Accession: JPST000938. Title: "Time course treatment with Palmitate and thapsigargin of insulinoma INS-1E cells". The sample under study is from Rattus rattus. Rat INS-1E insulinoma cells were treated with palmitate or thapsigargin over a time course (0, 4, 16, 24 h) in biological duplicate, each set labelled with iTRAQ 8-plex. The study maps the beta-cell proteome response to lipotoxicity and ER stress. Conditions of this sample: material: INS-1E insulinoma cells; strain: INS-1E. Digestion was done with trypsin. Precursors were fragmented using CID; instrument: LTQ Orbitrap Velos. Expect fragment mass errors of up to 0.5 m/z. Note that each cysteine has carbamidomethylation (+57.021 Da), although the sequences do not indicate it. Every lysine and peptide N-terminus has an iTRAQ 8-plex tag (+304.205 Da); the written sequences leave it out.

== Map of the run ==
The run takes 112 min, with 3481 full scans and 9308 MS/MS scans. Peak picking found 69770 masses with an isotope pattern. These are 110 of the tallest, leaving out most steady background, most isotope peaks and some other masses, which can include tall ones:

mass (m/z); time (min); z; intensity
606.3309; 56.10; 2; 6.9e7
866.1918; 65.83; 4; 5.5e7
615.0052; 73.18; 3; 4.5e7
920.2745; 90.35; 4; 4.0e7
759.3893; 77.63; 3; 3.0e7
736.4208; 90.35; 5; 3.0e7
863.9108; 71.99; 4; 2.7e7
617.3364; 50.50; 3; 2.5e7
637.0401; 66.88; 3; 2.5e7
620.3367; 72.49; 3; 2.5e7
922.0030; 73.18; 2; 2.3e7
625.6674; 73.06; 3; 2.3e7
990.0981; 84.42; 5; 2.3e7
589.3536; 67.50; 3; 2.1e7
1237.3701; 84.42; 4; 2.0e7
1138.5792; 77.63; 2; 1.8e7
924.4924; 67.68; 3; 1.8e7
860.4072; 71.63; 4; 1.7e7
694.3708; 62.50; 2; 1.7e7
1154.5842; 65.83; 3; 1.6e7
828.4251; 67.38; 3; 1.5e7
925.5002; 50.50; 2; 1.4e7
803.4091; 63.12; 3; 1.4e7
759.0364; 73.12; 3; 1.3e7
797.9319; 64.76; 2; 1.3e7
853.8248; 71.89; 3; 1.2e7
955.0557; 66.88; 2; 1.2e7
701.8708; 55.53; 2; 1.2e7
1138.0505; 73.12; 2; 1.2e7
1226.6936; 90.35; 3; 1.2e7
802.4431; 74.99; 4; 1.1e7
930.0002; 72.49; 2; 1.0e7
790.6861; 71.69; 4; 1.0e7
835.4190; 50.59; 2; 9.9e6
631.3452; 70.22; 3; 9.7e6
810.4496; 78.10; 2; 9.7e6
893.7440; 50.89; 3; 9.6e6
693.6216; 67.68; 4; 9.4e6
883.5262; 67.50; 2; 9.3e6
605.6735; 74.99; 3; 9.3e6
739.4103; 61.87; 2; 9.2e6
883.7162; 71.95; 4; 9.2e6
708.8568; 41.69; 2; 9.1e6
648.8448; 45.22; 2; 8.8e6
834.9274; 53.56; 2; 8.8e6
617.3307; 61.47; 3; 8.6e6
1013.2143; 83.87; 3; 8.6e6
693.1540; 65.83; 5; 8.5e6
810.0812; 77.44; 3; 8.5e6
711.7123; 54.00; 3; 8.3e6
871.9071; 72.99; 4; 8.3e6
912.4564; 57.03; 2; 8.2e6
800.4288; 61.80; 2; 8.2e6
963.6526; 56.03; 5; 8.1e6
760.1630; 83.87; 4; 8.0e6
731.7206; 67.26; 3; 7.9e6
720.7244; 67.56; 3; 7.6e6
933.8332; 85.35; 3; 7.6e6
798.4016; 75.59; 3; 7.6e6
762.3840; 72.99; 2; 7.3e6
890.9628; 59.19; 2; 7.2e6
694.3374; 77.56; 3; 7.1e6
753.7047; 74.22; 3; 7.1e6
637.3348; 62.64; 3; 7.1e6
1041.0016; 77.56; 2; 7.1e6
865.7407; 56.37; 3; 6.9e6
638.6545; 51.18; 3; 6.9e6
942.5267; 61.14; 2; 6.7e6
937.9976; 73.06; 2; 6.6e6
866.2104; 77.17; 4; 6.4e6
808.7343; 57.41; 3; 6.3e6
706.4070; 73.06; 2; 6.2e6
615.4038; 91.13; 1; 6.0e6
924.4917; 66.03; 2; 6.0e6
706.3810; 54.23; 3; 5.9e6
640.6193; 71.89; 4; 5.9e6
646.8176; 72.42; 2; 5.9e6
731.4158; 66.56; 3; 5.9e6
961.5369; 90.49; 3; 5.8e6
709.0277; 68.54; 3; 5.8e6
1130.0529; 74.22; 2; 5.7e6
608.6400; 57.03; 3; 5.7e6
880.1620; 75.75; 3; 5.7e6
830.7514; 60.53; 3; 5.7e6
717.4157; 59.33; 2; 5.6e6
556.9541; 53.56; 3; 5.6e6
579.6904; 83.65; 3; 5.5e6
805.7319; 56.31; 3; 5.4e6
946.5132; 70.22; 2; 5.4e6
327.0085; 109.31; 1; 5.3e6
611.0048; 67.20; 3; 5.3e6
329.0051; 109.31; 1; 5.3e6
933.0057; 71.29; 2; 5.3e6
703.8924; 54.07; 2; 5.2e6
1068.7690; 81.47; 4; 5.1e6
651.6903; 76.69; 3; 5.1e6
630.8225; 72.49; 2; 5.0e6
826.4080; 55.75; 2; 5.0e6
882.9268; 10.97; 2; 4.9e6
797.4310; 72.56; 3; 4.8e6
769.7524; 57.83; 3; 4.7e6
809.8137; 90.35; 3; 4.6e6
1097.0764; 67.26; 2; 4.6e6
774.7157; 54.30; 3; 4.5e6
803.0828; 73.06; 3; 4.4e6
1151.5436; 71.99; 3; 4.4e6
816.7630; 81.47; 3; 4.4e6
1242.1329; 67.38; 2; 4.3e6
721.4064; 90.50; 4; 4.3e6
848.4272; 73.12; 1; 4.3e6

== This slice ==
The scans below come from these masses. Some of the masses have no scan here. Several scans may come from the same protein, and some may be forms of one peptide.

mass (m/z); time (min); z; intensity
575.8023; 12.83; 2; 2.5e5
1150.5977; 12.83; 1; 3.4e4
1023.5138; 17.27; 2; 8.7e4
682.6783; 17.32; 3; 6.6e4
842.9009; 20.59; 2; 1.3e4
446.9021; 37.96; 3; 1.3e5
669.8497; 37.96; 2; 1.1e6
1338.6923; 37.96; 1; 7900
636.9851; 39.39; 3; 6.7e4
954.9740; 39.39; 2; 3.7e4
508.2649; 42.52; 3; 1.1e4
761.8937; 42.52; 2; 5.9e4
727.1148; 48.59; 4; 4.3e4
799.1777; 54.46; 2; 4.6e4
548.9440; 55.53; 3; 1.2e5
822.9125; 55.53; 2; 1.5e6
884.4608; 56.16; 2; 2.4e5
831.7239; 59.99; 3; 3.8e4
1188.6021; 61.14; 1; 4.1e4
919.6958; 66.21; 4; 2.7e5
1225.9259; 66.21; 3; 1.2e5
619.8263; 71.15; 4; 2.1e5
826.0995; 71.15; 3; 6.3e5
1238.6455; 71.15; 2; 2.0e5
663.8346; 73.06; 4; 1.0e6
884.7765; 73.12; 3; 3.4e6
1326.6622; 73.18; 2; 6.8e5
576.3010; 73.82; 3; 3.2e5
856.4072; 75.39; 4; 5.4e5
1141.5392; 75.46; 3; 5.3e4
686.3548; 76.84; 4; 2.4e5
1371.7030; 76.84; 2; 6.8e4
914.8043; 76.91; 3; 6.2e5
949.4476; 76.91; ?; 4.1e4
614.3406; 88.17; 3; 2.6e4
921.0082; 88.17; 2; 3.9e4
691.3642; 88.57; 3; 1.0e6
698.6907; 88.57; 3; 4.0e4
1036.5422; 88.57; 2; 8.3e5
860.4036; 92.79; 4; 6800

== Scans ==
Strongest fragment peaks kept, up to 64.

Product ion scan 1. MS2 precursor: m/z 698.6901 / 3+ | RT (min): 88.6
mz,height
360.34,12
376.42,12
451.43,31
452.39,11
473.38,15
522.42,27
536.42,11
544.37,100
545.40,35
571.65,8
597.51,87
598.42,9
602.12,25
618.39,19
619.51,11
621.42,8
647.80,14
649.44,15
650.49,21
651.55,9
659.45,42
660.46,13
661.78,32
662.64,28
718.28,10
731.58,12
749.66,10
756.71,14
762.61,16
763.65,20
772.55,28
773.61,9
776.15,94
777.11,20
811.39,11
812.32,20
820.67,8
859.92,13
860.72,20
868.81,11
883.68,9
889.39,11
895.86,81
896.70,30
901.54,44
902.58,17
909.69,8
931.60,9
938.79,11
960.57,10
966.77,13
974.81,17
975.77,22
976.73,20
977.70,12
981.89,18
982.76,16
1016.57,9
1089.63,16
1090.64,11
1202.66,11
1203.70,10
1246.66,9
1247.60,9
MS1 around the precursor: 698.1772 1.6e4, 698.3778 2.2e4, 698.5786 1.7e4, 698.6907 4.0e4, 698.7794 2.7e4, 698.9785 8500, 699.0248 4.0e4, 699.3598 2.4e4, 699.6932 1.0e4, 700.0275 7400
Assignments:
m/z 360.34: y4
m/z 473.38: y5 +I
m/z 544.37: y6 +A
m/z 659.45: y7 +D
m/z 772.55: y8 +I
m/z 901.54: y9 +E
m/z 451.43: y9^2
m/z 859.92: y15^2
m/z 376.42: b1 +A
m/z 536.42: b2 +C
m/z 649.44: b3 +L
m/z 762.61: b4 +I
m/z 909.69: b5 +F
m/z 597.51: b7^2 +FD[Cation:Na]
m/z 661.78: b8^2 +E
m/z 776.15: b10^2 +ID
m/z 811.39: b11^2 +A
m/z 960.57: b15^2
m/z 621.42: a3
m/z 545.40: y6 iso1
m/z 660.46: y7 iso1
m/z 773.61: y8 iso1
m/z 902.58: y9 iso1
Possible peptides: {"ACLIFFDEIDAIGGAR, carrying a sodium ion in place of a proton (+21.982 Da) at an undetermined site": 0.90}

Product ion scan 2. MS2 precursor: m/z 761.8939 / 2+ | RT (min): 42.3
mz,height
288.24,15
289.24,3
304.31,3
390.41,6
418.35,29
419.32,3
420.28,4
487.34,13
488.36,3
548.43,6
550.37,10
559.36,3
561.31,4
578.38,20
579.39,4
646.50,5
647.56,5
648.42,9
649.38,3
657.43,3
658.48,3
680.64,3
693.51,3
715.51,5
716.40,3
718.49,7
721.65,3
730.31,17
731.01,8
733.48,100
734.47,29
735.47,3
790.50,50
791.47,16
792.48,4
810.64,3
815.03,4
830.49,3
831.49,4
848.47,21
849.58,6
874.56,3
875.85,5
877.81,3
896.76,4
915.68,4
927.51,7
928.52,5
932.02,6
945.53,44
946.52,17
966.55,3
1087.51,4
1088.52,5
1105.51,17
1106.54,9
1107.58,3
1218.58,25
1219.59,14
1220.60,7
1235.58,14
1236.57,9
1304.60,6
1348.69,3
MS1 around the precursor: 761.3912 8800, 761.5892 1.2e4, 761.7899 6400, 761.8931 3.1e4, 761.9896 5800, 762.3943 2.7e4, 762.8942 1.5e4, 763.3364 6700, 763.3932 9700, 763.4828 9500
Assignments:
m/z 288.24: y2 +IR
m/z 488.36: y4 +AE
m/z 646.50: y6 +TG
m/z 733.48: y7 +S
m/z 848.47: y8 +N[Deamidated]
m/z 945.53: y9 +P
m/z 1105.51: y10 +C
m/z 418.35: b1 +L
m/z 578.38: b2 +C
m/z 790.50: b4 +PN[Deamidated]
m/z 1235.58: b9
m/z 1348.69: b10 +I
m/z 715.51: y7-H2O
m/z 830.49: y8-H2O
m/z 831.49: y8-NH3
m/z 927.51: y9-H2O
m/z 1087.51: y10-H2O
m/z 657.43: b3-H2O
m/z 1218.58: b9-NH3
m/z 390.41: a1
m/z 550.37: a2
m/z 419.32: b1 iso1
m/z 579.39: b2 iso1
m/z 734.47: y7 iso1
m/z 791.47: b4 iso1
m/z 946.52: y9 iso1
m/z 1219.59: b9-NH3 iso1
m/z 1236.57: b9 iso1
Possible peptides: {"LCPN[Deamidated]STGAEIR": 0.99}

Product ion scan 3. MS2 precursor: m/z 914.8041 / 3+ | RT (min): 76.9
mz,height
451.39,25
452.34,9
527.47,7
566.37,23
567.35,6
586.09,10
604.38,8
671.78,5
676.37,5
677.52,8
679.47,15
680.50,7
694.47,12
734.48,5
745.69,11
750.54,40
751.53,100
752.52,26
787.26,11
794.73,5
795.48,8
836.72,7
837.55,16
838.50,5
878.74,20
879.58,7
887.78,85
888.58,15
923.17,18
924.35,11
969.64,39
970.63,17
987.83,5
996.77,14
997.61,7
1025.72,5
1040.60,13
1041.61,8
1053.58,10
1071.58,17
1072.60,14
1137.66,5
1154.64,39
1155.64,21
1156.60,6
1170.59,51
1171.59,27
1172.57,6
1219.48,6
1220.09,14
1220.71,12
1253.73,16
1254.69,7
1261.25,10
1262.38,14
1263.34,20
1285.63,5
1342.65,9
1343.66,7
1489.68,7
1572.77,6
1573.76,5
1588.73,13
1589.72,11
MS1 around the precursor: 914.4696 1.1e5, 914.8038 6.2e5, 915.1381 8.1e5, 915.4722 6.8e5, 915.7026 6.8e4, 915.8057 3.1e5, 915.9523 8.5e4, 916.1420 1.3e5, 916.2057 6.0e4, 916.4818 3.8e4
Assignments:
m/z 451.39: y1 +K
m/z 694.47: y3 +QD
m/z 751.53: y4 +G
m/z 969.64: y6 +AF
m/z 1040.60: y7 +A
m/z 1154.64: y8 +N
m/z 1253.73: y9 +V
m/z 1572.77: y12 +N[Deamidated]GF
m/z 787.26: y12^2
m/z 836.72: y13^2 +V
m/z 679.47: b3 +M[Oxidation]NL
m/z 750.54: b4 +A
m/z 837.55: b5 +S
m/z 1071.58: b7 +SF
m/z 1170.59: b8 +V
m/z 586.09: b8^2
m/z 1285.63: b9 +N[Deamidated]
m/z 1342.65: b10 +G
m/z 1489.68: b11 +F
m/z 745.69: b11^2
m/z 1588.73: b12 +V
m/z 887.78: b14^2 +NA
m/z 923.17: b15^2 +A
m/z 996.77: b16^2 +F
m/z 676.37: y3-H2O
m/z 677.52: y3-NH3
m/z 734.48: y4-NH3
m/z 1053.58: b7-H2O
m/z 878.74: b14-H2O^2
m/z 566.37: y2 or b2
m/z 680.50: b3 iso1
m/z 752.52: y4 iso1
m/z 838.50: b5 iso1
m/z 970.63: y6 iso1
m/z 1041.61: y7 iso1
m/z 1072.60: b7 iso1
m/z 1155.64: y8 iso1
m/z 1171.59: b8 iso1
m/z 1254.69: y9 iso1
m/z 1343.66: b10 iso1
m/z 1573.76: y12 iso1
m/z 1589.72: b12 iso1
Possible peptides: {"M[Oxidation]NLASSFVN[Deamidated]GFVNAAFGQDK": 0.95}

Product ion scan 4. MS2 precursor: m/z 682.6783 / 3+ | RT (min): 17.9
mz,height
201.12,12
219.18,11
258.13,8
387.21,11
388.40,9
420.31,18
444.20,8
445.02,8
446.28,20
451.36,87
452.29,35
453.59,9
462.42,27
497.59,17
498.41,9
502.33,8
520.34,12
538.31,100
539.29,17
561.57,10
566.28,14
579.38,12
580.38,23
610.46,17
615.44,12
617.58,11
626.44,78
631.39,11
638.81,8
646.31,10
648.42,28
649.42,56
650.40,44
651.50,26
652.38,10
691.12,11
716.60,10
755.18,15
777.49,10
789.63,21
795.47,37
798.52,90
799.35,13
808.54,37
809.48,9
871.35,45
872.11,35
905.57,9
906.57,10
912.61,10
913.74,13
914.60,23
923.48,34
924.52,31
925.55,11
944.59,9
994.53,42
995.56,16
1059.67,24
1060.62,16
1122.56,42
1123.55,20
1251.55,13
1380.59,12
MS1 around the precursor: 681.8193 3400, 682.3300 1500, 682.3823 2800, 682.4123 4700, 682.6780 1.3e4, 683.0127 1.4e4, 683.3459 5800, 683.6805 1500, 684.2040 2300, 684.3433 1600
Assignments:
m/z 451.36: y1 +K
m/z 795.47: y4 +EQS
m/z 924.52: y5 +E
m/z 566.28: b2 +M[Oxidation]N
m/z 808.54: b4 +IE
m/z 923.48: b5 +D
m/z 994.53: b6 +A
m/z 1122.56: b7 +Q
m/z 1251.55: b8 +E
m/z 626.44: b8^2
m/z 1380.59: b9 +E
m/z 691.12: b9^2
m/z 755.18: b10^2 +Q
m/z 520.34: y2-H2O
m/z 648.42: y3-H2O
m/z 649.42: y3-NH3
m/z 777.49: y4-H2O
m/z 538.31: y2 or a2
m/z 789.63: b11-H2O^2 or y11-NH3^2
m/z 906.57: y5-H2O or b5-NH3
m/z 809.48: b4 iso1
m/z 925.55: y5 iso1
m/z 995.56: b6 iso1
Possible peptides: {"M[Oxidation]NIEDAQEEQSK": 0.99}

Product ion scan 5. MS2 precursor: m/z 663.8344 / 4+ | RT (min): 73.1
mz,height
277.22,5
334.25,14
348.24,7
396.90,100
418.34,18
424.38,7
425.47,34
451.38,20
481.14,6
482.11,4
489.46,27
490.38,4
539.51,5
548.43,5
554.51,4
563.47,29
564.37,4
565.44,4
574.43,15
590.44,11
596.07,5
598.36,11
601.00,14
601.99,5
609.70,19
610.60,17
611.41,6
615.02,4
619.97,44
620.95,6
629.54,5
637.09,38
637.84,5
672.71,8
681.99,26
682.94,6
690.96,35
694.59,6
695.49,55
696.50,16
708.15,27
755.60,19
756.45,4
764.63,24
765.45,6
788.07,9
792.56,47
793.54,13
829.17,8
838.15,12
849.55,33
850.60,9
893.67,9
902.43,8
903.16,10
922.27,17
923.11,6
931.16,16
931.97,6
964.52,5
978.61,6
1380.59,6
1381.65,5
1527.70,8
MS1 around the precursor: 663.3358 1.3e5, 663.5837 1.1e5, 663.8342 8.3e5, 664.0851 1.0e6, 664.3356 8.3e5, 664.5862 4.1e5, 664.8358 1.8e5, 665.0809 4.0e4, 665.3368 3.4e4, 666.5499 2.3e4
Assignments:
m/z 451.38: y1 +K
m/z 598.36: y2 +F
m/z 695.49: y3 +P
m/z 348.24: y3^2
m/z 792.56: y4 +P
m/z 396.90: y4^2
m/z 978.61: y6 +EG
m/z 563.47: y7^2 +F
m/z 637.09: y8^2 +F
m/z 672.71: y9^2 +A
m/z 708.15: y10^2 +A
m/z 788.07: y11^2 +C
m/z 418.34: b1 +L
m/z 489.46: b2 +A
m/z 590.44: b3 +T
m/z 964.52: b7
m/z 619.97: b9^2 +NC
m/z 1380.59: b11 +AA
m/z 690.96: b11^2
m/z 1527.70: b12 +F
m/z 764.63: b12^2
m/z 838.15: b13^2 +F
m/z 931.16: b15^2 +EG
m/z 629.54: b4-H2O
m/z 681.99: b11-H2O^2
m/z 755.60: b12-H2O^2
m/z 829.17: b13-H2O^2
m/z 425.47: y5^2 or b6^2
m/z 849.55: y5 or b6
m/z 893.67: b14-H2O^2 or y13-H2O^2
m/z 490.38: b2 iso1
m/z 696.50: y3 iso1
m/z 793.54: y4 iso1
m/z 1381.65: b11 iso1
Possible peptides: {"LATGSDDNCAAFFEGPPFK": 0.99}

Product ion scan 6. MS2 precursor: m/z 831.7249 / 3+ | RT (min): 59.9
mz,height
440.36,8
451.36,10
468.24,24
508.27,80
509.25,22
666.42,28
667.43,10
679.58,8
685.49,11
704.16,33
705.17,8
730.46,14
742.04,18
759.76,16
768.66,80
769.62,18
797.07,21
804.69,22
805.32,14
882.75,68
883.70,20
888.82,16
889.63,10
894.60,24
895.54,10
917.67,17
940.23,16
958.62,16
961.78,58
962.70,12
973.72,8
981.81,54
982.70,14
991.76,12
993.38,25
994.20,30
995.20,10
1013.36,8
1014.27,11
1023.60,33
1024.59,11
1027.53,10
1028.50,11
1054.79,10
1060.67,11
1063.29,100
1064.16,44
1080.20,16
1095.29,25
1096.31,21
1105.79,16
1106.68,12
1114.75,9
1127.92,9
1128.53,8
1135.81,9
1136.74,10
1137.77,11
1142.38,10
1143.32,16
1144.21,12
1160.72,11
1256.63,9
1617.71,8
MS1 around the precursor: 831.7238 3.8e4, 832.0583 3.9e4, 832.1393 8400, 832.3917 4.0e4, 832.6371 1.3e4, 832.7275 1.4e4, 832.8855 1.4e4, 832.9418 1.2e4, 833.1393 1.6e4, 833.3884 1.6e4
Assignments:
m/z 451.36: y3 +FER
m/z 508.27: y4 +G
m/z 704.16: y12^2
m/z 768.66: y13^2 +E
m/z 882.75: y15^2 +LD
m/z 940.23: y16^2 +D
m/z 468.24: b1 +Y
m/z 730.46: b3 +M[Oxidation]D
m/z 958.62: b5 +LD
m/z 993.38: b14^2
m/z 440.36: a1
m/z 509.25: y4 iso1
Possible peptides: {"YM[Oxidation]DLDELQNQGRSDGFER": 0.90}

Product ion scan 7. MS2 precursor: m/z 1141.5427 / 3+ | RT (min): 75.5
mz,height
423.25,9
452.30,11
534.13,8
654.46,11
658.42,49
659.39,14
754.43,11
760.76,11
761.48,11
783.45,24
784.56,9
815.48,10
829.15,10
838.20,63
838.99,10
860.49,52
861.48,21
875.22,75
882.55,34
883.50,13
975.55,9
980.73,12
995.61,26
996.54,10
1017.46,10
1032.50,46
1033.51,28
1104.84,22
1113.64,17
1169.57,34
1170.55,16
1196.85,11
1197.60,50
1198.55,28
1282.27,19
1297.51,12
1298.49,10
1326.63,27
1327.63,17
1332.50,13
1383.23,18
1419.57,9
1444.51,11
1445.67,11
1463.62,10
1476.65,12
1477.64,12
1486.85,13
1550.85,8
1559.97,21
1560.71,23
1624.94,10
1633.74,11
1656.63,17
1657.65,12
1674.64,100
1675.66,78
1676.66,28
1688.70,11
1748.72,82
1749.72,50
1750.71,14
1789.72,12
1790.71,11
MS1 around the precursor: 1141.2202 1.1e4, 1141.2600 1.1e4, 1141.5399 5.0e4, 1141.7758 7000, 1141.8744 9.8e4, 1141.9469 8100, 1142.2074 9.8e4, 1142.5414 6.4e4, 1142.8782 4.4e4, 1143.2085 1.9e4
Assignments:
m/z 658.42: y5
m/z 860.49: y7 +SD
m/z 975.55: y8 +D
m/z 1032.50: y9 +G
m/z 1169.57: y10 +H
m/z 1332.50: y11 +Y
m/z 1419.57: y12 +S
m/z 1476.65: y13 +G
m/z 1674.64: y15 +PT
m/z 838.20: y15^2
m/z 1789.72: y16 +D
m/z 980.73: y18^2 +GI
m/z 1113.64: y20^2 +EH
m/z 452.30: b1 +F
m/z 654.46: b2 +W[Oxidation]
m/z 783.45: b3 +E
m/z 882.55: b4 +V
m/z 995.61: b5 +I
m/z 1197.60: b7 +SD
m/z 1326.63: b8 +E
m/z 1463.62: b9 +H
m/z 1633.74: b11 +GI
m/z 1748.72: b12 +D
m/z 875.22: b12^2
m/z 1282.27: b20^2
m/z 1383.23: b22^2 +SD
m/z 1624.94: b26^2
m/z 1560.71: b25^2 or y14-NH3
m/z 659.39: y5 iso1
m/z 784.56: b3 iso1
m/z 861.48: y7 iso1
m/z 883.50: b4 iso1
m/z 996.54: b5 iso1
m/z 1033.51: y9 iso1
m/z 1170.55: y10 iso1
m/z 1198.55: b7 iso1
m/z 1327.63: b8 iso1
m/z 1675.66: y15 iso1
m/z 1749.72: b12 iso1
m/z 1790.71: y16 iso1
Possible peptides: {"FW[Oxidation]EVISDEHGIDPTGSYHGDSDLQLER": 0.90}

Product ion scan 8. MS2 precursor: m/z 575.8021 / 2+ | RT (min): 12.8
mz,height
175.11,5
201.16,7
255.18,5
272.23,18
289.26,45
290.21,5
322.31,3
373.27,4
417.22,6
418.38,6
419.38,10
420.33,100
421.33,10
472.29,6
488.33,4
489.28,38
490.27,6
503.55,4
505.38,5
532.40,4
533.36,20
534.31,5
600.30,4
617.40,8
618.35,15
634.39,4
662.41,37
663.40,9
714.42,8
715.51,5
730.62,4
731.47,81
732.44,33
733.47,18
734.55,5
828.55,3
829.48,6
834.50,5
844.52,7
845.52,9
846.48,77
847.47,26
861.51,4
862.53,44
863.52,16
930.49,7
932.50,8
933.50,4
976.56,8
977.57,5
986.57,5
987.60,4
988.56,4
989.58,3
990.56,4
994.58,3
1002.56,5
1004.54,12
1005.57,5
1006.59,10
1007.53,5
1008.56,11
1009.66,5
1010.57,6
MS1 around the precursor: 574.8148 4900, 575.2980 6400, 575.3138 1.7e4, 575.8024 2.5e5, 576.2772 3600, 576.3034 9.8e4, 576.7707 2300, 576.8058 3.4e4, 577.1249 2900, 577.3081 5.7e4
Assignments:
m/z 175.11: y1 +R
m/z 289.26: y2 +N
m/z 418.38: y3 +E
m/z 489.28: y4 +A
m/z 618.35: y5 +E
m/z 731.47: y6 +L
m/z 420.33: b1 +D
m/z 533.36: b2 +L
m/z 662.41: b3 +E
m/z 733.47: b4 +A
m/z 862.53: b5 +E
m/z 976.56: b6 +N
m/z 272.23: y2-NH3
m/z 472.29: y4-NH3
m/z 600.30: y5-H2O
m/z 714.42: y6-NH3
m/z 844.52: b5-H2O
m/z 845.52: b5-NH3
m/z 505.38: a2
m/z 634.39: a3
m/z 834.50: a5
m/z 421.33: b1 iso1
m/z 490.27: y4 iso1
m/z 534.31: b2 iso1
m/z 663.40: b3 iso1
m/z 732.44: y6 iso1
m/z 734.55: b4 iso1
m/z 863.52: b5 iso1
m/z 977.57: b6 iso1
Possible peptides: {"DLEAENR": 0.99}

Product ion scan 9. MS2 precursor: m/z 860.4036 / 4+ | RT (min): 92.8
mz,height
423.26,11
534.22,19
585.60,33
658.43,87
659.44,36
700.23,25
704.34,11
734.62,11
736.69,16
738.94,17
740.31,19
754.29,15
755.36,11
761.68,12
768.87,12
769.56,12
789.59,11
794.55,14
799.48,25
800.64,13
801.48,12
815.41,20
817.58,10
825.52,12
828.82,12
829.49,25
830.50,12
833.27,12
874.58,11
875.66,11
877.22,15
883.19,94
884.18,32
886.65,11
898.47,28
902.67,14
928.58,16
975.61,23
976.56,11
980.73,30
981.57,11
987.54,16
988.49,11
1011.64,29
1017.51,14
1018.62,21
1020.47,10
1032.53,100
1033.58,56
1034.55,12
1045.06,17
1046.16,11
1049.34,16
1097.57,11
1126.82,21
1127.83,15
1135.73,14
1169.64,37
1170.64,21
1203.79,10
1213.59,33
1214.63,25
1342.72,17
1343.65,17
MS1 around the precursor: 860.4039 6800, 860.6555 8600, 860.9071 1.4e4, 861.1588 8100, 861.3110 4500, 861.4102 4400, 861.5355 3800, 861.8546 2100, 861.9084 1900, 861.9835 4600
Compared with scan 7, this peptide measures about 15.98 Da heavier. The peaks in common include scan 7's y5, y8, y9, y10 and y18^2. Shifted by that mass: that scan's b3 to 799.48, b4 to 898.47, b5 to 1011.64, b7 to 1213.59, b8 to 1342.72.
Assignments:
m/z 658.43: y5
m/z 975.61: y8 +DSD
m/z 1032.53: y9 +G
m/z 1169.64: y10 +H
m/z 585.60: y10^2
m/z 738.94: y13^2 +GSY
m/z 789.59: y14^2 +T
m/z 980.73: y18^2
m/z 1049.34: y19^2 +H
m/z 799.48: b3 +FW[Dioxidation]E
m/z 898.47: b4 +V
m/z 1011.64: b5 +I
m/z 1213.59: b7 +SD
m/z 1342.72: b8 +E
m/z 825.52: b11^2 +HGI
m/z 883.19: b12^2 +D
m/z 1135.73: b17^2
m/z 1045.06: b16-H2O^2
m/z 1126.82: b17-H2O^2
m/z 659.44: y5 iso1
m/z 800.64: b3 iso1
m/z 976.56: y8 iso1
m/z 1033.58: y9 iso1
m/z 1170.64: y10 iso1
m/z 1343.65: b8 iso1
Possible peptides: {"FW[Dioxidation]EVISDEHGIDPTGSYHGDSDLQLER": 0.85}

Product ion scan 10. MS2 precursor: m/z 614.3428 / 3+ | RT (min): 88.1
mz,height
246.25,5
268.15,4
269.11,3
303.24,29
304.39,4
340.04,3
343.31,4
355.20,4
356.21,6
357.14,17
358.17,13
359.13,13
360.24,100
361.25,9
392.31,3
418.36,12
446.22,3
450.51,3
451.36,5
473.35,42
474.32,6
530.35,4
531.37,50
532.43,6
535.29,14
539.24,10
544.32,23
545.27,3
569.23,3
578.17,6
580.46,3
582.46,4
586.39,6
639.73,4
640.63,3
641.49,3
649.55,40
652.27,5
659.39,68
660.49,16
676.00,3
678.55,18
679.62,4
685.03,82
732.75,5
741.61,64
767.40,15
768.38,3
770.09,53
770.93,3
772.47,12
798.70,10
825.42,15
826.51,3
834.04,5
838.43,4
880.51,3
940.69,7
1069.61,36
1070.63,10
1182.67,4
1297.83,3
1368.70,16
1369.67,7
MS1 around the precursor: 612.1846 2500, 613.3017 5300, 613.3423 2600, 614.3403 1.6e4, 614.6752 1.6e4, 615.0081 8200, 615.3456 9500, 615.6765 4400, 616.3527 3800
Relative to scan 1, the neutral mass is about 253.04 Da lighter. The peaks in common include that scan's y4, y5, y6, y7, y8 and y9^2. Shifted by that mass, divided by the ion's charge: that scan's b8^2 to 535.29 (b6^2 here), b10^2 to 649.55 (b8^2 here), b11^2 to 685.03 (b9^2 here), b15^2 to 834.04 (b13^2 here).
Assignments:
m/z 246.25: y2 +AR
m/z 303.24: y3 +G
m/z 360.24: y4 +G
m/z 473.35: y5 +I
m/z 544.32: y6 +A
m/z 659.39: y7 +D
m/z 772.47: y8 +I
m/z 451.36: y9^2 +E
m/z 582.46: y11^2 +FD
m/z 418.36: b1 +L
m/z 531.37: b2 +I
m/z 678.55: b3 +F
m/z 940.69: b5 +FD
m/z 1069.61: b6 +E
m/z 535.29: b6^2
m/z 1182.67: b7 +I
m/z 1297.83: b8 +D
m/z 649.55: b8^2
m/z 1368.70: b9 +A
m/z 685.03: b9^2
m/z 741.61: b10^2 +I
m/z 770.09: b11^2 +G
m/z 798.70: b12^2 +G
m/z 834.04: b13^2 +A
m/z 676.00: b9-H2O^2
m/z 825.42: b4 or b13-H2O^2
m/z 361.25: y4 iso1
m/z 474.32: y5 iso1
m/z 532.43: b2 iso1
m/z 545.27: y6 iso1
m/z 679.62: b3 iso1
m/z 1070.63: b6 iso1
m/z 1369.67: b9 iso1
Possible peptides: {"LIFFDEIDAIGGAR": 0.99}

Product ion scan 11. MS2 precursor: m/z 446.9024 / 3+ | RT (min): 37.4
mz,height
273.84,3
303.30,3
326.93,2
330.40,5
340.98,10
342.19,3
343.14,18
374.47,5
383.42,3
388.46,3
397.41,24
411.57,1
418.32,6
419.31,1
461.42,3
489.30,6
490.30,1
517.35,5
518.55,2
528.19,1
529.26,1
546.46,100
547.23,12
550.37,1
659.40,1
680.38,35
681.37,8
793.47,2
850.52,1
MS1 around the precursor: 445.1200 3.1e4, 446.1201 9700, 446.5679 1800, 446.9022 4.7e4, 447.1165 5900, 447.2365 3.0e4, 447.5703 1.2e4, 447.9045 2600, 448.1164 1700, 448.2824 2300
Assignments:
m/z 303.30: y2 +QR
m/z 418.32: y3 +D
m/z 489.30: y4 +A
m/z 546.46: y5 +G
m/z 273.84: y5^2
m/z 659.40: y6 +L
m/z 330.40: y6^2
m/z 517.35: b2 +PD
m/z 680.38: b3 +Y
m/z 340.98: b3^2
m/z 793.47: b4 +L
m/z 397.41: b4^2
m/z 850.52: b5 +G
m/z 461.42: b6^2 +A
m/z 388.46: b4-H2O^2
m/z 374.47: a1
m/z 419.31: y3 iso1
m/z 490.30: y4 iso1
m/z 681.37: b3 iso1
Possible peptides: {"PDYLGADQR": 0.99}

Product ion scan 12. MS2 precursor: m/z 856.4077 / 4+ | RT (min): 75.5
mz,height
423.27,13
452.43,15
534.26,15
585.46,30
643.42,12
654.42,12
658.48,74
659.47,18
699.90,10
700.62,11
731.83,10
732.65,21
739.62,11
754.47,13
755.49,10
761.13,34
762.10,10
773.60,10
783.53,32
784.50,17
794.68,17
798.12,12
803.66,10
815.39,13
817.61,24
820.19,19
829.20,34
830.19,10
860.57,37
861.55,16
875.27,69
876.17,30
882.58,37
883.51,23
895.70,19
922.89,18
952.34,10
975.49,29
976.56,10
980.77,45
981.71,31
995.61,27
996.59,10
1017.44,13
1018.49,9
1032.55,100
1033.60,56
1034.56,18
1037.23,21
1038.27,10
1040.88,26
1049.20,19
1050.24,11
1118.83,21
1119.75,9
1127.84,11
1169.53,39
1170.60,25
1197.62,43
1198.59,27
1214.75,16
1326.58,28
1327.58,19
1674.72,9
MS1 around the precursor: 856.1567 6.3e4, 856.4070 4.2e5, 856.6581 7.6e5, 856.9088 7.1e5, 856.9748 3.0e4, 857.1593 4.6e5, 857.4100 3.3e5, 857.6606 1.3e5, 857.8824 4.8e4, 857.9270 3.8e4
The same neutral mass as scan 7, at another charge and at about the same time. Recurring here: that scan's b12^2, y5, y7, y8, y9, y10, y15 and y18^2.
Assignments:
m/z 658.48: y5
m/z 773.60: y6 +D
m/z 860.57: y7 +S
m/z 975.49: y8 +D
m/z 1032.55: y9 +G
m/z 1169.53: y10 +H
m/z 585.46: y10^2
m/z 1674.72: y15
m/z 895.70: y16^2 +D
m/z 952.34: y17^2 +I
m/z 980.77: y18^2 +G
m/z 1049.20: y19^2 +H
m/z 699.90: y19^3
m/z 1214.75: y22^2 +SDE
m/z 452.43: b1 +F
m/z 654.42: b2 +W[Oxidation]
m/z 783.53: b3 +E
m/z 882.58: b4 +V
m/z 995.61: b5 +I
m/z 1197.62: b7 +SD
m/z 1326.58: b8 +E
m/z 732.65: b9^2 +H
m/z 761.13: b10^2 +G
m/z 817.61: b11^2 +I
m/z 875.27: b12^2 +D
m/z 1127.84: b17^2
m/z 1037.23: b16-H2O^2
m/z 1118.83: b17-H2O^2
m/z 659.47: y5 iso1
m/z 784.50: b3 iso1
m/z 861.55: y7 iso1
m/z 883.51: b4 iso1
m/z 976.56: y8 iso1
m/z 996.59: b5 iso1
m/z 1033.60: y9 iso1
m/z 1170.60: y10 iso1
m/z 1198.59: b7 iso1
m/z 1327.58: b8 iso1
Possible peptides: {"FW[Oxidation]EVISDEHGIDPTGSYHGDSDLQLER": 0.75}

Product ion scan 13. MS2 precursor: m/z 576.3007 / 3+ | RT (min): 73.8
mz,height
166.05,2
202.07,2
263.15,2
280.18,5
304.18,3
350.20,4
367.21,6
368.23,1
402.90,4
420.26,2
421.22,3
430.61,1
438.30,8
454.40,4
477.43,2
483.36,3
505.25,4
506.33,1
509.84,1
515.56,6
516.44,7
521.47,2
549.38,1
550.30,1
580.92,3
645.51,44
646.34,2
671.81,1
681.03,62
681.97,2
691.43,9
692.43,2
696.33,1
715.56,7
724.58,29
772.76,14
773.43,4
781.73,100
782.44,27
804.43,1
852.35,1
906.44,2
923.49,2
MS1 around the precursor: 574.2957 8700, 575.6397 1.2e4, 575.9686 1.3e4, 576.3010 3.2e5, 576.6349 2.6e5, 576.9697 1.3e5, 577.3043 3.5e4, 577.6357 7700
Assignments:
m/z 166.05: y1 +F
m/z 280.18: y2 +N
m/z 367.21: y3 +S
m/z 696.33: y6 +EEA
m/z 923.49: y8 +AR
m/z 505.25: b2 +SL
m/z 691.43: b4 +AD
m/z 516.44: b7^2 +IAR
m/z 580.92: b8^2 +E
m/z 645.51: b9^2 +E
m/z 681.03: b10^2 +A
m/z 724.58: b11^2 +S
m/z 781.73: b12^2 +N
m/z 350.20: y3-NH3
m/z 421.22: y4-NH3
m/z 715.56: b11-H2O^2
m/z 772.76: b12-H2O^2 or b12-NH3^2
m/z 368.23: y3 iso1
m/z 506.33: b2 iso1
m/z 692.43: b4 iso1
Possible peptides: {"SLADIAREEASNF": 0.99}

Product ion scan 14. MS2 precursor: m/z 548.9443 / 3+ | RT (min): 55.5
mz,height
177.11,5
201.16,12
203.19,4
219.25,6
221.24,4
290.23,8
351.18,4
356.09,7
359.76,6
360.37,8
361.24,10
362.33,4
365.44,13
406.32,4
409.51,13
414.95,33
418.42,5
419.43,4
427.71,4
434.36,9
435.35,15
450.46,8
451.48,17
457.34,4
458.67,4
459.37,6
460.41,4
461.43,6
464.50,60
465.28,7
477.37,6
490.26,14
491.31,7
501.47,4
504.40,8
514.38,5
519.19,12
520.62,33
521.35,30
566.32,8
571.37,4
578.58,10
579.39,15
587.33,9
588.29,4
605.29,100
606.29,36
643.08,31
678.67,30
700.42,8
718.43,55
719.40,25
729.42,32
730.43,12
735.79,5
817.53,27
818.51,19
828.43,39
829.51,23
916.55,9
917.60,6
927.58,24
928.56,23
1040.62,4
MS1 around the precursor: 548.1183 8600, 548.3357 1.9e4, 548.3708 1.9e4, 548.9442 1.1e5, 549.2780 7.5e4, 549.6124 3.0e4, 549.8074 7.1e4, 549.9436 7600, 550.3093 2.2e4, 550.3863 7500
Assignments:
m/z 290.23: y2 +DR
m/z 361.24: y3 +A
m/z 490.26: y4 +E
m/z 605.29: y5 +D
m/z 718.43: y6 +L
m/z 359.76: y6^2
m/z 817.53: y7 +V
m/z 409.51: y7^2
m/z 916.55: y8 +V
m/z 566.32: b2 +CT
m/z 729.42: b3 +Y
m/z 365.44: b3^2
m/z 828.43: b4 +V
m/z 414.95: b4^2
m/z 927.58: b5 +V
m/z 464.50: b5^2
m/z 1040.62: b6 +L
m/z 520.62: b6^2
m/z 578.58: b7^2 +D
m/z 643.08: b8^2 +E
m/z 678.67: b9^2 +A
m/z 587.33: y5-H2O
m/z 700.42: y6-H2O
m/z 606.29: y5 iso1
m/z 719.40: y6 iso1
m/z 730.43: b3 iso1
m/z 829.51: b4 iso1
m/z 917.60: y8 iso1
Possible peptides: {"CTYVVLDEADR": 0.99}

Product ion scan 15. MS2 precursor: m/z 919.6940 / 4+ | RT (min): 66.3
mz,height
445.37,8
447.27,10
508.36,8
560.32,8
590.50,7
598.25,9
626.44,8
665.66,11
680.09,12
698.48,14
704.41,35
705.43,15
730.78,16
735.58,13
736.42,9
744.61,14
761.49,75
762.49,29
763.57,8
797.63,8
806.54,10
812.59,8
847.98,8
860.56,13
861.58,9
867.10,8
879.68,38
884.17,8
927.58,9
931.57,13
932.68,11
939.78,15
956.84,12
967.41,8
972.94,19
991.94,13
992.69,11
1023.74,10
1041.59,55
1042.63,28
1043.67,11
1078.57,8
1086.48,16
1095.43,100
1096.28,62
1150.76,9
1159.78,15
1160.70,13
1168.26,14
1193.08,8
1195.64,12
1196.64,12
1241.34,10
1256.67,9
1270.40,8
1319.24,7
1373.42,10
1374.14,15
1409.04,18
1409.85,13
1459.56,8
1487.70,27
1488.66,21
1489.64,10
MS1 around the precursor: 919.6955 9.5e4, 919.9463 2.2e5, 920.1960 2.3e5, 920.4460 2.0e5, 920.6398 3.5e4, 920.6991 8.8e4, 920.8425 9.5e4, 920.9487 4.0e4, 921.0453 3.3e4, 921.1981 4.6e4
Assignments:
m/z 445.37: y4
m/z 560.32: y5 +D
m/z 704.41: y7 +GS
m/z 761.49: y8 +G
m/z 860.56: y9 +V
m/z 931.57: y10 +A
m/z 1095.43: y23^2
m/z 730.78: y23^3
m/z 1159.78: y24^2 +E
m/z 1241.34: y25^2 +Y
m/z 812.59: b4
m/z 927.58: b5 +D
m/z 1195.64: b8 +NPG
m/z 1487.70: b10 +YE
m/z 1373.42: b23^2
m/z 1409.04: b24^2 +A
m/z 1041.59: b6 or b16^2
m/z 705.43: y7 iso1
m/z 762.49: y8 iso1
m/z 1488.66: b10 iso1
Possible peptides: {"CFSIDNPGYEPEVVAVHPGGDTVAVGGSDGNVR": 0.99}

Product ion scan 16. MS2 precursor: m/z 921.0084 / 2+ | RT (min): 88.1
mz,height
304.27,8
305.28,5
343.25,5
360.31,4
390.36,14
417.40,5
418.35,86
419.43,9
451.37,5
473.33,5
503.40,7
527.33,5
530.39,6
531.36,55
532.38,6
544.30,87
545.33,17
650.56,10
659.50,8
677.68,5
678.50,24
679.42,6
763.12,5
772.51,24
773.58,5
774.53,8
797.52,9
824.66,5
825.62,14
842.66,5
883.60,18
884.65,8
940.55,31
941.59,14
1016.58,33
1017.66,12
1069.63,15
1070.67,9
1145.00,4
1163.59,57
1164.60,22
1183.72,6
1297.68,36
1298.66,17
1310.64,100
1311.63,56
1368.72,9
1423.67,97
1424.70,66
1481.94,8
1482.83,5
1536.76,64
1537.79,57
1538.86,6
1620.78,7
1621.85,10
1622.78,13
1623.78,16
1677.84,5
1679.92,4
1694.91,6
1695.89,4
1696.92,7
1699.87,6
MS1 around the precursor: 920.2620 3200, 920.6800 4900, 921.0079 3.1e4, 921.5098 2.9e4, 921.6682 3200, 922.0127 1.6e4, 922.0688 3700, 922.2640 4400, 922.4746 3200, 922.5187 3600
Same neutral mass as scan 10, at another charge and at about the same time. The peaks in common include that scan's b8, b9, y4, y5, y6, y7, y8 and y9^2.
Assignments:
m/z 360.31: y4
m/z 473.33: y5 +I
m/z 544.30: y6 +A
m/z 659.50: y7 +D
m/z 772.51: y8 +I
m/z 451.37: y9^2 +E
m/z 1016.58: y10 +D
m/z 1163.59: y11 +F
m/z 1310.64: y12 +F
m/z 1423.67: y13 +I
m/z 418.35: b1 +L
m/z 531.36: b2 +I
m/z 678.50: b3 +F
m/z 825.62: b4 +F
m/z 940.55: b5 +D
m/z 1069.63: b6 +E
m/z 1297.68: b8 +ID
m/z 1368.72: b9 +A
m/z 1481.94: b10 +I
m/z 1538.86: b11 +G
m/z 343.25: y4-NH3
m/z 527.33: y6-NH3
m/z 390.36: a1
m/z 503.40: a2
m/z 650.56: a3
m/z 797.52: a4
m/z 419.43: b1 iso1
m/z 532.38: b2 iso1
m/z 545.33: y6 iso1
m/z 679.42: b3 iso1
m/z 773.58: y8 iso1
m/z 941.59: b5 iso1
m/z 1017.66: y10 iso1
m/z 1070.67: b6 iso1
m/z 1164.60: y11 iso1
m/z 1298.66: b8 iso1
m/z 1311.63: y12 iso1
m/z 1424.70: y13 iso1
m/z 1482.83: b10 iso1
Possible peptides: {"LIFFDEIDAIGGAR": 0.99}

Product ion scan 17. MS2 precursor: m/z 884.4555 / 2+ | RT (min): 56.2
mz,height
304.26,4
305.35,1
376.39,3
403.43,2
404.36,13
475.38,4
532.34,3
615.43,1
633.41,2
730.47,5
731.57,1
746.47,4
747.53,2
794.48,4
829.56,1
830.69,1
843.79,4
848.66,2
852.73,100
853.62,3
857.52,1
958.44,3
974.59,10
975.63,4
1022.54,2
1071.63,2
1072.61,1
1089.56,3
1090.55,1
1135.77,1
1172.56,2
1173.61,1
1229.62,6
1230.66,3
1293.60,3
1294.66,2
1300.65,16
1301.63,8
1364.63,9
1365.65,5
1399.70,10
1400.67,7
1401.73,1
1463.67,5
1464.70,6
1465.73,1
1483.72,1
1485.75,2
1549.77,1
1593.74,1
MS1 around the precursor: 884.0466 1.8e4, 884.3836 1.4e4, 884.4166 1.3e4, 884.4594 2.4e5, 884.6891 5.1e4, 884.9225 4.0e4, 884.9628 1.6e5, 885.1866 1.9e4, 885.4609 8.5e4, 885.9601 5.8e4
Assignments:
m/z 304.26: y2 +ER
m/z 633.41: y5 +TVE
m/z 746.47: y6 +L
m/z 974.59: y8 +VE
m/z 1089.56: y9 +D
m/z 1293.60: y11 +GM[Oxidation]
m/z 1364.63: y12 +A
m/z 404.36: b1 +V
m/z 475.38: b2 +A
m/z 794.48: b5 +GM[Oxidation]D
m/z 1022.54: b7 +VE
m/z 1464.70: b11
m/z 857.52: y7-H2O
m/z 1071.63: y9-H2O
m/z 376.39: a1
m/z 747.53: y6 iso1
m/z 975.63: y8 iso1
m/z 1090.55: y9 iso1
m/z 1294.66: y11 iso1
m/z 1365.65: y12 iso1
m/z 1465.73: b11 iso1
Possible peptides: {"VAGM[Oxidation]DVELTVEER": 0.98}

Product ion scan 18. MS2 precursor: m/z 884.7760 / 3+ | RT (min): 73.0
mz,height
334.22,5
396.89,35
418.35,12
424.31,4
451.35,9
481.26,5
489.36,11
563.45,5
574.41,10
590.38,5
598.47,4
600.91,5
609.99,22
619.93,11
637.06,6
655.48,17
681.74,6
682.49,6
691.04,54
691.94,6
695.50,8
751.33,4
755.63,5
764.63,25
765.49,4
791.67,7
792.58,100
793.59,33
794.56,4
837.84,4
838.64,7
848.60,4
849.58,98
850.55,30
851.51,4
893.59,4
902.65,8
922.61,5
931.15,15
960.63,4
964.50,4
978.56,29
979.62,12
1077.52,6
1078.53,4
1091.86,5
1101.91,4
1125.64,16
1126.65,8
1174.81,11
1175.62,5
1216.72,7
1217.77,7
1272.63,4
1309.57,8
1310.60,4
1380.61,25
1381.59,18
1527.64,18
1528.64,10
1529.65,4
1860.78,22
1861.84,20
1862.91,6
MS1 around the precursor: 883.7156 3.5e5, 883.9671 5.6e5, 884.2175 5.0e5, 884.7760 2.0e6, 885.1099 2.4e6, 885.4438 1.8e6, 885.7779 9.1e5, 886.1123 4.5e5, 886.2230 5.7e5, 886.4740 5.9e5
The same neutral mass as scan 5, in a different charge state and at about the same time. Recurring here: that scan's y1, y2, y3, y4, y4^2, y6, y7^2 and y8^2.
Assignments:
m/z 451.35: y1 +K
m/z 598.47: y2 +F
m/z 695.50: y3 +P
m/z 792.58: y4 +P
m/z 396.89: y4^2
m/z 849.58: y5 +G
m/z 978.56: y6 +E
m/z 1125.64: y7 +F
m/z 563.45: y7^2
m/z 1272.63: y8 +F
m/z 637.06: y8^2
m/z 418.35: b1 +L
m/z 489.36: b2 +A
m/z 590.38: b3 +T
m/z 964.50: b7
m/z 619.93: b9^2 +NC
m/z 1309.57: b10 +A
m/z 655.48: b10^2
m/z 1380.61: b11 +A
m/z 691.04: b11^2
m/z 1527.64: b12 +F
m/z 764.63: b12^2
m/z 837.84: b13^2 +F
m/z 1860.78: b15 +EG
m/z 931.15: b15^2
m/z 902.65: y13^2 or b14^2
m/z 793.59: y4 iso1
m/z 850.55: y5 iso1
m/z 1126.65: y7 iso1
m/z 1310.60: b10 iso1
m/z 1381.59: b11 iso1
m/z 1528.64: b12 iso1
m/z 1861.84: b15 iso1
Possible peptides: {"LATGSDDNCAAFFEGPPFK": 0.99}

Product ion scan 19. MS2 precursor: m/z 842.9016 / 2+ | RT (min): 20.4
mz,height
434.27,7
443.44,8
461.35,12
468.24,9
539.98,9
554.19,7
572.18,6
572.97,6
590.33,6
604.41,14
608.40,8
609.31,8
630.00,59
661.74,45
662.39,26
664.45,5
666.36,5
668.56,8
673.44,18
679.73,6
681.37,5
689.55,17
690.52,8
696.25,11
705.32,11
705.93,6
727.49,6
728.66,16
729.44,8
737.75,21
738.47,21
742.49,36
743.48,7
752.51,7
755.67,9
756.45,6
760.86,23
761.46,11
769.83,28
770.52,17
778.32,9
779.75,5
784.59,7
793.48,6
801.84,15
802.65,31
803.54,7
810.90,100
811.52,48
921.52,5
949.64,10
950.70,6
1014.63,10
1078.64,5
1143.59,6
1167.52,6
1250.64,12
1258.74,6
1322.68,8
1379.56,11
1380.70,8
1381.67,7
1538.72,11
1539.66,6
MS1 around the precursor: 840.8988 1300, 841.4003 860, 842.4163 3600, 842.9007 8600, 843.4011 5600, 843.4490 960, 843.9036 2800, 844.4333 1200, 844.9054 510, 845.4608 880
Assignments:
m/z 461.35: b1 +R
m/z 689.55: b3 +VE
m/z 802.65: b4 +I
m/z 949.64: b5 +M[Oxidation]
m/z 1078.64: b6 +E
m/z 539.98: b6^2
m/z 604.41: b7^2 +E
m/z 1322.68: b8 +D
m/z 1538.72: b10 +SE
m/z 590.33: y5-NH3
m/z 784.59: b4-H2O
m/z 921.52: a5
m/z 661.74: a3 or b8^2
m/z 690.52: b3 iso1
m/z 803.54: b4 iso1
m/z 950.70: b5 iso1
m/z 1539.66: b10 iso1
Possible peptides: {"RVEIM[Oxidation]EEDSEQ": 0.99}

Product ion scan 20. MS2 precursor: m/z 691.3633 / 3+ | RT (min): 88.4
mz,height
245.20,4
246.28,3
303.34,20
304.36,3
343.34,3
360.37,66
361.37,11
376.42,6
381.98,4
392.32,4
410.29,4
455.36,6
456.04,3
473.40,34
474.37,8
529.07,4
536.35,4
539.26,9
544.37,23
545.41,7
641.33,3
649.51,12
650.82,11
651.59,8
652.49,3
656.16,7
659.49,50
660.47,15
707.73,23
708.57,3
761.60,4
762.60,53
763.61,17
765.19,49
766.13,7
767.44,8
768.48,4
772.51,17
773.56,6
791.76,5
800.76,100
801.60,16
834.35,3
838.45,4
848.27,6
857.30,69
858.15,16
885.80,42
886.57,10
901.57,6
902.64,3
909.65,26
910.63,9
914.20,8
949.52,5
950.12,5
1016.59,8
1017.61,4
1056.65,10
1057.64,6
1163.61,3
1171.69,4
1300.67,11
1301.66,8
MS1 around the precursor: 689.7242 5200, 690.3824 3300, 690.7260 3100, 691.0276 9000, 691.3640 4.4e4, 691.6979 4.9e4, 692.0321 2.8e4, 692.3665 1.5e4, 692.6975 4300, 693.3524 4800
Relative to scan 1, the neutral mass is about 21.98 Da lighter. The peaks in common include that scan's b4, b5, y4, y5, y6, y7, y8 and y9. Moved by the same mass, divided by the ion's charge: scan 1's b8^2 to 650.82, b10^2 to 765.19, b11^2 to 800.76, b15^2 to 949.52.
Assignments:
m/z 303.34: y3 +GAR
m/z 360.37: y4 +G
m/z 473.40: y5 +I
m/z 544.37: y6 +A
m/z 659.49: y7 +D
m/z 772.51: y8 +I
m/z 901.57: y9 +E
m/z 1016.59: y10 +D
m/z 1163.61: y11 +F
m/z 656.16: y12^2 +F
m/z 376.42: b1 +A
m/z 536.35: b2 +C
m/z 649.51: b3 +L
m/z 762.60: b4 +I
m/z 909.65: b5 +F
m/z 1056.65: b6 +F
m/z 1171.69: b7 +D
m/z 1300.67: b8 +E
m/z 650.82: b8^2
m/z 707.73: b9^2 +I
m/z 765.19: b10^2 +D
m/z 800.76: b11^2 +A
m/z 857.30: b12^2 +I
m/z 885.80: b13^2 +G
m/z 914.20: b14^2 +G
m/z 949.52: b15^2 +A
m/z 343.34: y4-NH3
m/z 361.37: y4 iso1
m/z 474.37: y5 iso1
m/z 545.41: y6 iso1
m/z 660.47: y7 iso1
m/z 763.61: b4 iso1
m/z 773.56: y8 iso1
m/z 902.64: y9 iso1
m/z 910.63: b5 iso1
m/z 1017.61: y10 iso1
m/z 1057.64: b6 iso1
m/z 1301.66: b8 iso1
Possible peptides: {"ACLIFFDEIDAIGGAR": 0.99}

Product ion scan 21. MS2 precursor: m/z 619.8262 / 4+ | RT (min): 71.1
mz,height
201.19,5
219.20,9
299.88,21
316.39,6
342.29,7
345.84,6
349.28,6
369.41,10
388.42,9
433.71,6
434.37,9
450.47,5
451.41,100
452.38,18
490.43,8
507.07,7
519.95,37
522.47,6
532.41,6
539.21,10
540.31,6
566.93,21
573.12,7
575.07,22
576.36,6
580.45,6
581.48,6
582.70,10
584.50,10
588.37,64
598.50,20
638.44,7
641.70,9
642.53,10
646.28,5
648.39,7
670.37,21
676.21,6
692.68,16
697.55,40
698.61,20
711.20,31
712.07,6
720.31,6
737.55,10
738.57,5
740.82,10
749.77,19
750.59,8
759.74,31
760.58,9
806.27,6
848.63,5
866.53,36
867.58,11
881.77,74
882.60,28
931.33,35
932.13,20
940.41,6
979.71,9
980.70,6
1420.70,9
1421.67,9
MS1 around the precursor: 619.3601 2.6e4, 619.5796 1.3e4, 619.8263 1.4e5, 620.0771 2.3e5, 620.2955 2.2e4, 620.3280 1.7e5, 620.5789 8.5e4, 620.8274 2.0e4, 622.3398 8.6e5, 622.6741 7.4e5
Assignments:
m/z 451.41: y1 +K
m/z 598.50: y2 +F
m/z 299.88: y2^2
m/z 697.55: y3 +V
m/z 349.28: y3^2
m/z 519.95: y6^2 +PPM[Oxidation]
m/z 584.50: y7^2 +E
m/z 641.70: y8^2 +D
m/z 692.68: y9^2 +T
m/z 749.77: y10^2 +N
m/z 806.27: y11^2 +L
m/z 638.44: b3 +FEG
m/z 737.55: b4 +V
m/z 369.41: b4^2
m/z 866.53: b5 +E
m/z 979.71: b6 +L
m/z 490.43: b6^2
m/z 434.37: y1-NH3
m/z 580.45: y2-H2O
m/z 848.63: b5-H2O
m/z 1420.70: b10-H2O
m/z 711.20: b10-H2O^2
m/z 759.74: b11-H2O^2
m/z 881.77: b13-H2O^2
m/z 931.33: b14-H2O^2
m/z 698.61: y3 iso1
m/z 738.57: b4 iso1
m/z 867.58: b5 iso1
m/z 980.70: b6 iso1
m/z 1421.67: b10-H2O iso1
Possible peptides: {"FEGVELNTDEPPM[Oxidation]VFK": 0.99}

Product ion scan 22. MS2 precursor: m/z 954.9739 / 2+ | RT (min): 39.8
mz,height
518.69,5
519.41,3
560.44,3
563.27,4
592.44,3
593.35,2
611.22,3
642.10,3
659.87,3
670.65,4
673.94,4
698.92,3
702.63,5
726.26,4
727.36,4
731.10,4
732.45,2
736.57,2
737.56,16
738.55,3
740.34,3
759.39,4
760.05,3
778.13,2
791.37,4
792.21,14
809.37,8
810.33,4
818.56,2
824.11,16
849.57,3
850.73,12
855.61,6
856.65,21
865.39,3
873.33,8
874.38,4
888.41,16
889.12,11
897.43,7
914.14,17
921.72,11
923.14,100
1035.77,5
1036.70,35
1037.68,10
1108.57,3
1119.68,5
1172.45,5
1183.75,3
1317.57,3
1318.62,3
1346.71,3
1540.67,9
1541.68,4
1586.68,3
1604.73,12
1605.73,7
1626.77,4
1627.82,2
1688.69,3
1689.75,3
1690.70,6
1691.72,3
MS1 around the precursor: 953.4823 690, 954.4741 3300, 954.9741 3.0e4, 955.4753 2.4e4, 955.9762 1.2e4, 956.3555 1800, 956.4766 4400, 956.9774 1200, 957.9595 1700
Assignments:
m/z 563.27: y6
m/z 726.26: y7 +Y
m/z 873.33: y8 +M[Oxidation]
m/z 1172.45: y11 +LAD
m/z 737.56: b1 +K
m/z 850.73: b2 +L
m/z 921.72: b3 +A
m/z 1036.70: b4 +D
m/z 1183.75: b5 +M[Oxidation]
m/z 1346.71: b6 +Y
m/z 824.11: b10^2
m/z 888.41: b11^2 +E
m/z 738.55: b1 iso1
m/z 874.38: y8 iso1
m/z 1037.68: b4 iso1
Possible peptides: {"KLADM[Oxidation]YGGGEED": 0.99}

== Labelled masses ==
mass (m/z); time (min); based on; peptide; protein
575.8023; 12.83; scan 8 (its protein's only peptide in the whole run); DLEAENR; Rundc3a (rests on one peptide)
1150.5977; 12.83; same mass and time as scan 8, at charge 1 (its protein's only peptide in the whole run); DLEAENR; Rundc3a (rests on one peptide)
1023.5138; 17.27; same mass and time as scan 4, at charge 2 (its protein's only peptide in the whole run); M[Oxidation]NIEDAQEEQSK; Nop14 (rests on one peptide)
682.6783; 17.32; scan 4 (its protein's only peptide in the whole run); M[Oxidation]NIEDAQEEQSK; Nop14 (rests on one peptide)
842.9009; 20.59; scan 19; RVEIM[Oxidation]EEDSEQ; Usp14
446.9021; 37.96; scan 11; PDYLGADQR; Psmc2
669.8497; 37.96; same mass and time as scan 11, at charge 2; PDYLGADQR; Psmc2
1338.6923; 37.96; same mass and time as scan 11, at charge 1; PDYLGADQR; Psmc2
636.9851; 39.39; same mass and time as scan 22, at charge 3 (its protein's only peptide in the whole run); KLADM[Oxidation]YGGGEED; Cdh1 (rests on one peptide)
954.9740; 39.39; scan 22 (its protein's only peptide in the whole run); KLADM[Oxidation]YGGGEED; Cdh1 (rests on one peptide)
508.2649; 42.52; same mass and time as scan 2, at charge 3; LCPN[Deamidated]STGAEIR; Psmc2
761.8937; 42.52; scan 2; LCPN[Deamidated]STGAEIR; Psmc2
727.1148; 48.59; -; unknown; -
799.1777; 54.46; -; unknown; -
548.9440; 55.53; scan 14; CTYVVLDEADR; Ddx23
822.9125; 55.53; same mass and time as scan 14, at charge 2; CTYVVLDEADR; Ddx23
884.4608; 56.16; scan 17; VAGM[Oxidation]DVELTVEER; Ywhae
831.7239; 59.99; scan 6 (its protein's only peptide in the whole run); YM[Oxidation]DLDELQNQGRSDGFER; Usp54 (rests on one peptide)
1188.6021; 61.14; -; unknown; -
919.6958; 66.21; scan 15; CFSIDNPGYEPEVVAVHPGGDTVAVGGSDGNVR; Wdr1
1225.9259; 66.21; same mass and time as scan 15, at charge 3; CFSIDNPGYEPEVVAVHPGGDTVAVGGSDGNVR; Wdr1
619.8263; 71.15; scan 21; FEGVELNTDEPPM[Oxidation]VFK; Usp14
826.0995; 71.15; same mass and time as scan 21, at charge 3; FEGVELNTDEPPM[Oxidation]VFK; Usp14
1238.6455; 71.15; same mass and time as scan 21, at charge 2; FEGVELNTDEPPM[Oxidation]VFK; Usp14
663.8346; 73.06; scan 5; LATGSDDNCAAFFEGPPFK; Wdr1
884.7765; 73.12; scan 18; LATGSDDNCAAFFEGPPFK; Wdr1
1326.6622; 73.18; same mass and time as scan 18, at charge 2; LATGSDDNCAAFFEGPPFK; Wdr1
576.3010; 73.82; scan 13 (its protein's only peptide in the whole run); SLADIAREEASNF; Psma3 (rests on one peptide)
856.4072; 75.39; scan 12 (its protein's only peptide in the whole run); FW[Oxidation]EVISDEHGIDPTGSYHGDSDLQLER (uncertain); Tubb2b (or a close relative), if the peptide is right (rests on one peptide)
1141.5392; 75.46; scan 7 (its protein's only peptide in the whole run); FW[Oxidation]EVISDEHGIDPTGSYHGDSDLQLER; Tubb2b (or a close relative) (rests on one peptide)
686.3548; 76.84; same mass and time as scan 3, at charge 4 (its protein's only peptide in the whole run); M[Oxidation]NLASSFVN[Deamidated]GFVNAAFGQDK; Psmd2 (rests on one peptide)
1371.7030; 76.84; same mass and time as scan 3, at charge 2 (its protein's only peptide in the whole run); M[Oxidation]NLASSFVN[Deamidated]GFVNAAFGQDK; Psmd2 (rests on one peptide)
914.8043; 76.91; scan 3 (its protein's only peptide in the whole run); M[Oxidation]NLASSFVN[Deamidated]GFVNAAFGQDK; Psmd2 (rests on one peptide)
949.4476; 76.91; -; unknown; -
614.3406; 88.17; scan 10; LIFFDEIDAIGGAR; Psmc2
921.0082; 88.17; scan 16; LIFFDEIDAIGGAR; Psmc2
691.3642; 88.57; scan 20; ACLIFFDEIDAIGGAR; Psmc2
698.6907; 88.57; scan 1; ACLIFFDEIDAIGGAR plus a sodium ion in place of a proton (+21.982 Da), site not determined; Psmc2
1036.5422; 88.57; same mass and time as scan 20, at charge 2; ACLIFFDEIDAIGGAR; Psmc2
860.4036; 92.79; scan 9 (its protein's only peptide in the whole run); FW[Dioxidation]EVISDEHGIDPTGSYHGDSDLQLER; Tubb2b (or a close relative) (rests on one peptide)

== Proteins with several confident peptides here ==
- Scans 1, 2, 10, 11, 16 and 20: 4 peptides of 26S proteasome regulatory subunit 7 (Psmc2, Q63347, Rattus norvegicus). These scans cover residues 2-10, 269-284 and 376-386 of its 433 residues.
- Scans 5, 15 and 18: 2 peptides of WD repeat-containing protein 1 (Wdr1, Q5RKI0, Rattus norvegicus). These scans cover residues 162-180 and 438-470 of its 606 residues.
- Scans 19 and 21: 2 peptides of Ubiquitin carboxyl-terminal hydrolase (Usp14, Q5U2N2, Rattus norvegicus). These scans cover residues 15-30 and 483-493 of its 493 residues.